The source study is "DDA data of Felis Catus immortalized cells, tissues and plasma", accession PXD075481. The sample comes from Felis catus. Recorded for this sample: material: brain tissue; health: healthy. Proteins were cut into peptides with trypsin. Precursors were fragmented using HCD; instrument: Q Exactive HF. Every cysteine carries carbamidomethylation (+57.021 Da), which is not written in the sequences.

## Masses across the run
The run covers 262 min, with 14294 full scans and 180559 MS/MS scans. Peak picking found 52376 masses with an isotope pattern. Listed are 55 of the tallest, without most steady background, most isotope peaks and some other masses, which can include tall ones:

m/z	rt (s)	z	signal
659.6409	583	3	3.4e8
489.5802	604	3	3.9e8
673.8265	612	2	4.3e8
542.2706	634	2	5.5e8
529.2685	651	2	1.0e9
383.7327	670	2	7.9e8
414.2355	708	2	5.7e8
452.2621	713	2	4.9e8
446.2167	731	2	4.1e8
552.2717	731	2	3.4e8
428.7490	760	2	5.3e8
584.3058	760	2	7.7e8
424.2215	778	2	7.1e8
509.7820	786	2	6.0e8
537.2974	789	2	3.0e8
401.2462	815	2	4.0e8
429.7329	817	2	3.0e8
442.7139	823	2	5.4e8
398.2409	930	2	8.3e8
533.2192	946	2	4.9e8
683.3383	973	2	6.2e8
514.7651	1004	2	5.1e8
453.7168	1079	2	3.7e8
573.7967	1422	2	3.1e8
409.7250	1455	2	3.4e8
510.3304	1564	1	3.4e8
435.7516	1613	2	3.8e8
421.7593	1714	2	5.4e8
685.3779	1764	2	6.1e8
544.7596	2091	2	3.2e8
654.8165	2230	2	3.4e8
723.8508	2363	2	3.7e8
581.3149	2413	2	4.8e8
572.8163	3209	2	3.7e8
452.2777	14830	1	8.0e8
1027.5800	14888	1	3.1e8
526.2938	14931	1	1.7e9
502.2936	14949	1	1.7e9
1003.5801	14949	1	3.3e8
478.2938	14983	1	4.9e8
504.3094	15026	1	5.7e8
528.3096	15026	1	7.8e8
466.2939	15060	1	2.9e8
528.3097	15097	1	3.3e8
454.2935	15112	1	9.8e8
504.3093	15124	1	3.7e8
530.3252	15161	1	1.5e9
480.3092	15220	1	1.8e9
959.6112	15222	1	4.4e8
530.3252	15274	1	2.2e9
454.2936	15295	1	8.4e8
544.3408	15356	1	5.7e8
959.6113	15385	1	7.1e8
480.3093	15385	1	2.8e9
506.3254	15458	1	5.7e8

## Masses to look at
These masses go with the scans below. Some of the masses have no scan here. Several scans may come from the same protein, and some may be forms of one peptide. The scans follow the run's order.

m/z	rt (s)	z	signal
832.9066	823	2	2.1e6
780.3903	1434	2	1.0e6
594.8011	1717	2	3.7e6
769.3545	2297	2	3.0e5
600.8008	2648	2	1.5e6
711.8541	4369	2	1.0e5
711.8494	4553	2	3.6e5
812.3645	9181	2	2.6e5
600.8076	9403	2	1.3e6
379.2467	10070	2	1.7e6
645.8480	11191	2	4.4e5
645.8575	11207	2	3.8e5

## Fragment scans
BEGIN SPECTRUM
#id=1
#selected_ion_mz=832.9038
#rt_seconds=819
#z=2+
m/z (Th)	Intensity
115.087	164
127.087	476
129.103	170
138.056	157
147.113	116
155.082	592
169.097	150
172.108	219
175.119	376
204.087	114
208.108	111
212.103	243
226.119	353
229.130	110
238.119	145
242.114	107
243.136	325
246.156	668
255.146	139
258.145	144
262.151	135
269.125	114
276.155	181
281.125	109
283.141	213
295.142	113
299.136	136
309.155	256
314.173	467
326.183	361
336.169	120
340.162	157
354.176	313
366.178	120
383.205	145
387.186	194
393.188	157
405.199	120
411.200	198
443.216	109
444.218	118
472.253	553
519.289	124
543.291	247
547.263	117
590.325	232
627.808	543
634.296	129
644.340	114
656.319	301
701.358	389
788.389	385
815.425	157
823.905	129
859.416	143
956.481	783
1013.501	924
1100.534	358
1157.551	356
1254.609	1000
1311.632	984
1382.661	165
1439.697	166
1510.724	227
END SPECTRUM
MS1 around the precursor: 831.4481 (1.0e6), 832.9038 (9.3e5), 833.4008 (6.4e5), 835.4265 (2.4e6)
Labelled peaks: 175.119 [y1] | 246.156 [y2] | 472.253 [y4] | 543.291 [y5] | 644.340 [y6] | 701.358 [y7] | 788.389 [y8] | 956.481 [y10] | 1013.501 [y11] | 1100.534 [y12] | 1157.551 [y13] | 1254.609 [y14] | 627.808 [y14^2] | 1311.632 [y15] | 656.319 [y15^2] | 1382.661 [y16] | 1439.697 [y17] | 1510.724 [y18] | 155.082 [b2] | 226.119 [b3] | 283.141 [b4] | 354.176 [b5] | 411.200 [b6] | 229.130 [y2-NH3] | 208.108 [b3-H2O] | 336.169 [b5-H2O] | 393.188 [b6-H2O] | 547.263 [b8-H2O] | 634.296 [b9-H2O] | 127.087 [a2] | 255.146 [a4] | 326.183 [a5] | 383.205 [a6] | 823.905 [p-H2O^2] | 169.097 [int PA] | 212.103 [int GPG] | 242.114 [int PGS] | 299.136 [int GPGS]
Leading candidate: GPAGAGPGSGPASGTAPEAR
ID confidence: near certain

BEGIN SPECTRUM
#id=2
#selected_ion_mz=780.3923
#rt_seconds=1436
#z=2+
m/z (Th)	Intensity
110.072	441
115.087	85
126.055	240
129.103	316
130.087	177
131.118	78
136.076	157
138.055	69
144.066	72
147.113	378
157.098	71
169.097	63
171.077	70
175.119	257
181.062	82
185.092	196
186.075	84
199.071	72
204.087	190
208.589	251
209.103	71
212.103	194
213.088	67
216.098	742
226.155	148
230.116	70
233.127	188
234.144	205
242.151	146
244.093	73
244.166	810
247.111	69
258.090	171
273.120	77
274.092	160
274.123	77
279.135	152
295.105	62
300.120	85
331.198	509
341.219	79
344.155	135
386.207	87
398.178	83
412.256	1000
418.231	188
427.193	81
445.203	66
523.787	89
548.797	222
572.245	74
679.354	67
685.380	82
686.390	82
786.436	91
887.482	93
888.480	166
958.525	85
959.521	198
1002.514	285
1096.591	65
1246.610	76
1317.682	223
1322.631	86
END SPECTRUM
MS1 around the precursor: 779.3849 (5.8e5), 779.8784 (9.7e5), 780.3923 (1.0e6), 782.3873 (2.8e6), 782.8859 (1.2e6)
Labelled peaks: 147.113 [y1] | 244.166 [y2] | 412.256 [y4] | 685.380 [y7] | 786.436 [y8] | 887.482 [y9] | 1002.514 [y10] | 216.098 [b2] | 344.155 [b3] | 445.203 [b4] | 129.103 [y1-H2O] | 130.087 [y1-NH3] | 226.155 [y2-H2O] | 199.071 [b2-NH3] | 427.193 [b4-H2O]
Leading candidate: SQQTIDTTSSVPAPK
ID confidence: near certain
Probable second peptide in the scan: SDPYHATTGPLSPSK, 2+, precursor 779.39. Ions: 234.144 [y2] | 300.120 [b3] | 331.198 [y3] | 418.231 [y4] | 958.525 [y10]

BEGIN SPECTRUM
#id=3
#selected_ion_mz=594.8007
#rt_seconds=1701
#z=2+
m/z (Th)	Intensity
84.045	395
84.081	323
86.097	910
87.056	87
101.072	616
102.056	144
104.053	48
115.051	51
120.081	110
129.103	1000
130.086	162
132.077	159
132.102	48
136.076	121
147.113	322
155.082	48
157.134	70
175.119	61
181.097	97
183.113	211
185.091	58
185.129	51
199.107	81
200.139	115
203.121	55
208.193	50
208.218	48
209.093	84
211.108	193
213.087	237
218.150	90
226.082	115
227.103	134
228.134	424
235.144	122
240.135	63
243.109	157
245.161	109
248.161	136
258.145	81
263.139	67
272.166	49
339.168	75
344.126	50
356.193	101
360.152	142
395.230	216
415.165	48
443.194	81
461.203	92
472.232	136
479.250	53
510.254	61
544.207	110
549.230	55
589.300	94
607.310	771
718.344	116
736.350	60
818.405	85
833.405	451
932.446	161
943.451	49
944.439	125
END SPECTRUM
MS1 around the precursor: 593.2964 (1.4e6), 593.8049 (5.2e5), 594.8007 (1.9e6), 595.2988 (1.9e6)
Labelled peaks: 147.113 [y1] | 248.161 [y2] | 395.230 [y3] | 510.254 [y4] | 607.310 [y5] | 736.350 [y6] | 833.405 [y7] | 228.134 [b2] | 356.193 [b3] | 129.103 [y1-H2O] | 130.086 [y1-NH3] | 589.300 [y5-H2O] | 718.344 [y6-H2O] | 943.451 [y8-H2O] | 944.439 [y8-NH3] | 472.232 [y8-H2O^2] | 211.108 [b2-NH3] | 339.168 [b3-NH3] | 200.139 [a2] | 185.091 [int PD-CO] | 199.107 [int PE-CO] | 209.093 [int PE-H2O] | 213.087 [int PD] | 227.103 [int PE] | 243.109 [int NQ] | 461.203 [int PDFT] | 84.045 [imm E-H2O] | 84.081 [imm K-NH3] | 86.097 [imm L/I] | 87.056 [imm N] | 101.072 [imm Q] | 102.056 [imm E] | 120.081 [imm F]
Leading candidate: LNQPEPDFTK
ID confidence: near certain

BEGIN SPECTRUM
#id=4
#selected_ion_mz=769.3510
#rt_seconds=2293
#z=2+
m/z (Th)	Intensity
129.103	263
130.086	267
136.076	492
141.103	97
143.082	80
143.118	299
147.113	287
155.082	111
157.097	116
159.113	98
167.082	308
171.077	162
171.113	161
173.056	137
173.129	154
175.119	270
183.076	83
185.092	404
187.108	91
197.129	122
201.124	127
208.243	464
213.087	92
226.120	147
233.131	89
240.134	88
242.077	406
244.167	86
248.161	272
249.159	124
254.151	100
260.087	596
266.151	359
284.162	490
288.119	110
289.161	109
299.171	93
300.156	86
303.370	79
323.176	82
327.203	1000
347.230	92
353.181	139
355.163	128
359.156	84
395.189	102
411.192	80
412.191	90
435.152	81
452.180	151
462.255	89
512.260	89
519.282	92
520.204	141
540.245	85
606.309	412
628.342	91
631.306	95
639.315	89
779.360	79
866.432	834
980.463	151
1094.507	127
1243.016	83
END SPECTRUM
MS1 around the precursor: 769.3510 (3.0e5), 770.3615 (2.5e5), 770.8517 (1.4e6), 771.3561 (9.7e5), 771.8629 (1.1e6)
Labelled peaks: 147.113 [y1] | 248.161 [y2] | 347.230 [y3] | 462.255 [y4] | 519.282 [y5] | 606.309 [y6] | 866.432 [y8] | 980.463 [y9] | 1094.507 [y10] | 173.056 [b2] | 260.087 [b3] | 129.103 [y1-H2O] | 130.086 [y1-NH3] | 631.306 [y12-NH3^2] | 242.077 [b3-H2O] | 355.163 [b4-H2O] | 540.245 [b6-H2O] | 299.171 [int LAN] | 359.156 [int SGDV] | 520.204 [int PYSGD] | 136.076 [imm Y]
Leading candidate: DGSLANNPYSGDVTK
ID confidence: very likely

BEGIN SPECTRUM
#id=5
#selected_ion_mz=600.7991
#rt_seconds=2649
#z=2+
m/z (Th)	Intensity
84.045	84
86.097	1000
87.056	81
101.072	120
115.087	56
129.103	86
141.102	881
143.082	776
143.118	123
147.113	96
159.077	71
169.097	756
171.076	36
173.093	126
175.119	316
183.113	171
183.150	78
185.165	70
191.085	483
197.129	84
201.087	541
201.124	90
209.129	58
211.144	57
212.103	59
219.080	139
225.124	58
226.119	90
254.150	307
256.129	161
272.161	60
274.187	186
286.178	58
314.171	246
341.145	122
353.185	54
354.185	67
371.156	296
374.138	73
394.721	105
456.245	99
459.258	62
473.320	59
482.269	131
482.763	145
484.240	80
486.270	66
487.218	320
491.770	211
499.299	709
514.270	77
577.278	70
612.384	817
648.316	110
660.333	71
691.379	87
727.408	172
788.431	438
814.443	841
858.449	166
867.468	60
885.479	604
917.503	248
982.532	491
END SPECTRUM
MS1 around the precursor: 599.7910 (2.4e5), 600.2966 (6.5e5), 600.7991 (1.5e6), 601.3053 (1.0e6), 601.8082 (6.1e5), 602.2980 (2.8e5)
Labelled peaks: 175.119 [y1] | 274.187 [y2] | 499.299 [y4] | 612.384 [y5] | 727.408 [y6] | 814.443 [y7] | 885.479 [y8] | 982.532 [y9] | 491.770 [y9^2] | 219.080 [b2] | 482.269 [y4-NH3] | 867.468 [y8-H2O] | 482.763 [y9-H2O^2] | 191.085 [a2] | 141.102 [int PA-CO] | 159.077 [int AS] | 169.097 [int PA] | 183.150 [int LP-CO] | 211.144 [int LP] | 226.119 [int PQ] | 256.129 [int PAS] | 371.156 [int PASD] | 484.240 [int PASDL] | 84.045 [imm Q-NH3] | 86.097 [imm L/I] | 101.072 [imm Q]
Leading candidate: SMPASDLPQVR
ID confidence: very likely
Probable second peptide in the scan: LSAAPLAGMGNAK, 2+, precursor 600.82. Ions: 147.113 [y1] | 201.124 [b2] | 272.161 [b3] | 577.278 [y6] | 648.316 [y7] | 858.449 [y9]

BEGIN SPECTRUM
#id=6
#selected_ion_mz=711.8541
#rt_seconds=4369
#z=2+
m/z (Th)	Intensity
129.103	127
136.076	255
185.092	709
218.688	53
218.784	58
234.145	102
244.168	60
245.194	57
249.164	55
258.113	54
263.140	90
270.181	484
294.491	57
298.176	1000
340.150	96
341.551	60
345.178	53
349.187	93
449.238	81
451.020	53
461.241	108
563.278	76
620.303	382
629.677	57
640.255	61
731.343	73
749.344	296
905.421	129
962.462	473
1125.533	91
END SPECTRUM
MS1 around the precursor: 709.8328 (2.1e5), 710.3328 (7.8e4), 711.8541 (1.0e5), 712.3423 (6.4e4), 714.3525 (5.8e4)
Labelled peaks: 234.145 [y2] | 449.238 [y4] | 563.278 [y6] | 620.303 [y7] | 749.344 [y8] | 905.421 [y10] | 962.462 [y11] | 1125.533 [y12] | 185.092 [b2] | 298.176 [b3] | 461.241 [b4] | 129.103 [y1-H2O] | 345.178 [y3-NH3] | 731.343 [y8-H2O] | 270.181 [a3] | 136.076 [imm Y]
Leading candidate: [Acetyl]-AALYGGVEGGGSQSK
ID confidence: near certain

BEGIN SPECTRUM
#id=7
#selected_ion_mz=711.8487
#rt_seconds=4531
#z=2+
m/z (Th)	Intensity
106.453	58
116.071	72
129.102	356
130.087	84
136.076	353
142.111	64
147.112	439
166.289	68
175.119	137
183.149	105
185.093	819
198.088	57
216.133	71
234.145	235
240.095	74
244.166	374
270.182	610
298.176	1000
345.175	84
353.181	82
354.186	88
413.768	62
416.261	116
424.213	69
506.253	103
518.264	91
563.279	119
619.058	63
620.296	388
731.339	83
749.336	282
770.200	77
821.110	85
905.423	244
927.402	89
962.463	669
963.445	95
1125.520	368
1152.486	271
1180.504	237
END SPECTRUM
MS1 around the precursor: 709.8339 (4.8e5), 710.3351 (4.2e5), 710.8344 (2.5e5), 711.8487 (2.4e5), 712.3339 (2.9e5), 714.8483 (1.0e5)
Same precursor as scan 6, but 3 min later. Recurring here: that scan's b3, y2, y6, y7, y8, y10, y11 and y12.
Labelled peaks: 147.112 [y1] | 234.145 [y2] | 506.253 [y5] | 563.279 [y6] | 620.296 [y7] | 749.336 [y8] | 905.423 [y10] | 962.463 [y11] | 1125.520 [y12] | 185.093 [b2] | 298.176 [b3] | 518.264 [b5] | 129.102 [y1-H2O] | 130.087 [y1-NH3] | 216.133 [y2-H2O] | 345.175 [y3-NH3] | 731.339 [y8-H2O] | 270.182 [a3] | 136.076 [imm Y]
Leading candidate: [Acetyl]-AALYGGVEGGGSQSK
ID confidence: near certain

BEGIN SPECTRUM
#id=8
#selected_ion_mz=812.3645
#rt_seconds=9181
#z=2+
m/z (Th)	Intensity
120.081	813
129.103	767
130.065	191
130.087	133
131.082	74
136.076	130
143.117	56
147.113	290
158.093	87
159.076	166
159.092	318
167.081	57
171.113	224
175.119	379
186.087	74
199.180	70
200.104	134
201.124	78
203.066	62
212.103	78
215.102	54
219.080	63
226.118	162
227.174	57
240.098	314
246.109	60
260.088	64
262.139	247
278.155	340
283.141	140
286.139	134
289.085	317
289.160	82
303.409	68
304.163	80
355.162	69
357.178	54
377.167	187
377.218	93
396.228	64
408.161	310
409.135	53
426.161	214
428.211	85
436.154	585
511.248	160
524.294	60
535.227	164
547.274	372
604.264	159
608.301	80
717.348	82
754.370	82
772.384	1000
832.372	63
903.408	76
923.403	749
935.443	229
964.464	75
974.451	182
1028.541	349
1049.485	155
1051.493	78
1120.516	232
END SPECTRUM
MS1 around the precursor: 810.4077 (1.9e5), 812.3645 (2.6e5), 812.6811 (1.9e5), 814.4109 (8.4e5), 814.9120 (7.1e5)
Labelled peaks: 147.113 [y1] | 262.139 [y2] | 377.167 [y3] | 547.274 [y5] | 772.384 [y7] | 935.443 [y8] | 1049.485 [y9] | 1120.516 [y10] | 171.113 [b2] | 286.139 [b3] | 129.103 [y1-H2O] | 130.087 [y1-NH3] | 754.370 [y7-H2O] | 355.162 [b4-H2O] | 143.117 [a2] | 260.088 [int GDS] | 283.141 [int PQG] | 511.248 [int PQGLD] | 136.076 [imm Y]
Leading candidate: LGDSMANYPQGLDDK
ID confidence: near certain

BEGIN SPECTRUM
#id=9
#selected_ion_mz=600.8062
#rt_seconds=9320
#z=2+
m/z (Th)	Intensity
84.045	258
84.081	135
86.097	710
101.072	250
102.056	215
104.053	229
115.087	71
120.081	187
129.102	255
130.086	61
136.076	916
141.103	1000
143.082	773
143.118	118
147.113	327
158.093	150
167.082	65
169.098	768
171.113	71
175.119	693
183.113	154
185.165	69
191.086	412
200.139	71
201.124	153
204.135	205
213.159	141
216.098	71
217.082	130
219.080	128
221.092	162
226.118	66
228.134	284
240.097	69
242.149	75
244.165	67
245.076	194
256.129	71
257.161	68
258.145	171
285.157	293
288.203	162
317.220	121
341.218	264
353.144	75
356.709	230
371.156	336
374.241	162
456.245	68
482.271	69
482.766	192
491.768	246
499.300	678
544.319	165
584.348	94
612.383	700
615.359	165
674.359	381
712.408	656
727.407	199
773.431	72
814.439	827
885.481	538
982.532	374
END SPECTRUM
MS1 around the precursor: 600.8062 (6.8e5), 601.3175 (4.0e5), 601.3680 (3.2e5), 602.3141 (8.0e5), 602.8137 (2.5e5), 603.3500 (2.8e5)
Same precursor as scan 5, but 111 min later. Shared peaks include that scan's y1, y4, y5, y6, y7, y8, y9 and y9^2.
Labelled peaks: 175.119 [y1] | 499.300 [y4] | 612.383 [y5] | 727.407 [y6] | 814.439 [y7] | 885.481 [y8] | 982.532 [y9] | 491.768 [y9^2] | 219.080 [b2] | 158.093 [y1-NH3] | 257.161 [y2-NH3] | 482.271 [y4-NH3] | 482.766 [y9-H2O^2] | 191.086 [a2] | 256.129 [int PAS] | 371.156 [int PASD] | 84.045 [imm Q-NH3] | 86.097 [imm L/I] | 101.072 [imm Q] | 104.053 [imm M]
Leading candidate: SMPASDLPQVR
ID confidence: near certain

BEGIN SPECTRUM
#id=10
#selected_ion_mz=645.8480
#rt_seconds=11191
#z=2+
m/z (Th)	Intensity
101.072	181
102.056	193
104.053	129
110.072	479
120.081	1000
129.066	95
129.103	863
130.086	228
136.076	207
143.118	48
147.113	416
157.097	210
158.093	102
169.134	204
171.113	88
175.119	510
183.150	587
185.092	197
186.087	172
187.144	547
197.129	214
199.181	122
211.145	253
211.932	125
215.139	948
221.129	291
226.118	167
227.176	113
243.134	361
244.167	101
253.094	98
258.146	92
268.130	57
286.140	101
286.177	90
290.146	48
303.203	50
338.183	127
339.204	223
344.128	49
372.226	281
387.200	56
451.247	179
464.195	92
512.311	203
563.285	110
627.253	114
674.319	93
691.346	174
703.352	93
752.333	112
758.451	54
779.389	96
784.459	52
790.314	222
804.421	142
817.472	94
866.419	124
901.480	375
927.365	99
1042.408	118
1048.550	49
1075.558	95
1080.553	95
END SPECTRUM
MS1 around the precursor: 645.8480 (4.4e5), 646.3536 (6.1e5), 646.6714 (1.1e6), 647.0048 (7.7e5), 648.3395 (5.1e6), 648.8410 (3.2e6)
Labelled peaks: 147.113 [y1] | 303.203 [y3] | 563.285 [y5] | 691.346 [y6] | 804.421 [y7] | 901.480 [y8] | 451.247 [y8^2] | 1048.550 [y9] | 243.134 [b2] | 129.103 [y1-H2O] | 130.086 [y1-NH3] | 286.177 [y3-NH3] | 674.319 [y6-NH3] | 102.056 [a1] | 215.139 [a2] | 268.130 [int EGV-H2O] | 286.140 [int EGV] | 339.204 [int PIQ] | 101.072 [imm Q] | 104.053 [imm M] | 120.081 [imm F]
Leading candidate: ELFPIQMEGVK
ID confidence: very likely

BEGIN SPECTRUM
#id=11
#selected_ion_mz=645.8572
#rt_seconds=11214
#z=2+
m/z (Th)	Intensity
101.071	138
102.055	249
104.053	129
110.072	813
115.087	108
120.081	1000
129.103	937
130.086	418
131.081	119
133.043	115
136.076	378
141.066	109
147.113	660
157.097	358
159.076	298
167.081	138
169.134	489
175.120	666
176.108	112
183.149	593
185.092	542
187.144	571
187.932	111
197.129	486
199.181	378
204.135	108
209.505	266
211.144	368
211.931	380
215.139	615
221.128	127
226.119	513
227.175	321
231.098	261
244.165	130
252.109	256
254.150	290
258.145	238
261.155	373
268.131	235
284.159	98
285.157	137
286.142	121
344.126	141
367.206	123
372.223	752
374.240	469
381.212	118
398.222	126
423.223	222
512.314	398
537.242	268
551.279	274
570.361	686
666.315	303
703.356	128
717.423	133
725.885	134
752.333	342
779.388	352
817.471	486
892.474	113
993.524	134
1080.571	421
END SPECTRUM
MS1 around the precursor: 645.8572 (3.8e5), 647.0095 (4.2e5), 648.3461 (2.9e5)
Labelled peaks: 147.113 [y1] | 423.223 [y3] | 551.279 [y4] | 666.315 [y5] | 779.388 [y6] | 892.474 [y7] | 993.524 [y8] | 1080.571 [y9] | 211.144 [b2] | 512.314 [b5] | 129.103 [y1-H2O] | 130.086 [y1-NH3] | 258.145 [y2-H2O] | 381.212 [b4-H2O] | 183.149 [a2] | 268.131 [int PST-H2O] | 286.142 [int PST] | 101.071 [imm Q] | 102.055 [imm E] | 120.081 [imm F]
Leading candidate: LPSTLLDQFEK
ID confidence: near certain

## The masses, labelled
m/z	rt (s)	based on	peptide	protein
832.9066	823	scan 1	GPAGAGPGSGPASGTAPEAR	DLGAP3
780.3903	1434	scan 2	SQQTIDTTSSVPAPK	UBAP2
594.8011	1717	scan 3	LNQPEPDFTK	MYO1E
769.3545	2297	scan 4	DGSLANNPYSGDVTK	UBAP2
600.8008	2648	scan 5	SMPASDLPQVR	MYO1E
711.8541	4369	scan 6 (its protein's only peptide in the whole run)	[Acetyl]-AALYGGVEGGGSQSK	NAGK (rests on one peptide)
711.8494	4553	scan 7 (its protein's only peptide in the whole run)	[Acetyl]-AALYGGVEGGGSQSK	NAGK (rests on one peptide)
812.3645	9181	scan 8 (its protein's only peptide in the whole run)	LGDSMANYPQGLDDK	NRN1 (rests on one peptide)
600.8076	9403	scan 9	SMPASDLPQVR	MYO1E
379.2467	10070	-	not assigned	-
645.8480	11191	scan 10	ELFPIQMEGVK	-
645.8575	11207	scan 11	LPSTLLDQFEK	DLGAP3

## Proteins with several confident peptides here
- Scans 1 and 11: 2 peptides of DLG associated protein 3 (DLGAP3, A0ABI8A650). These scans cover residues 117-127 and 144-163 of its 979 residues.
- Scans 2 and 4: 2 peptides of UBA domain-containing protein (UBAP2, A0ABI7XCB5). These scans cover residues 693-707 and 912-926 of its 1141 residues.
- Scans 3, 5 and 9: 2 peptides of Unconventional myosin-Id (MYO1E, A0ABI7Y7B4). These scans cover residues 847-857 and 1041-1050 of its 1062 residues.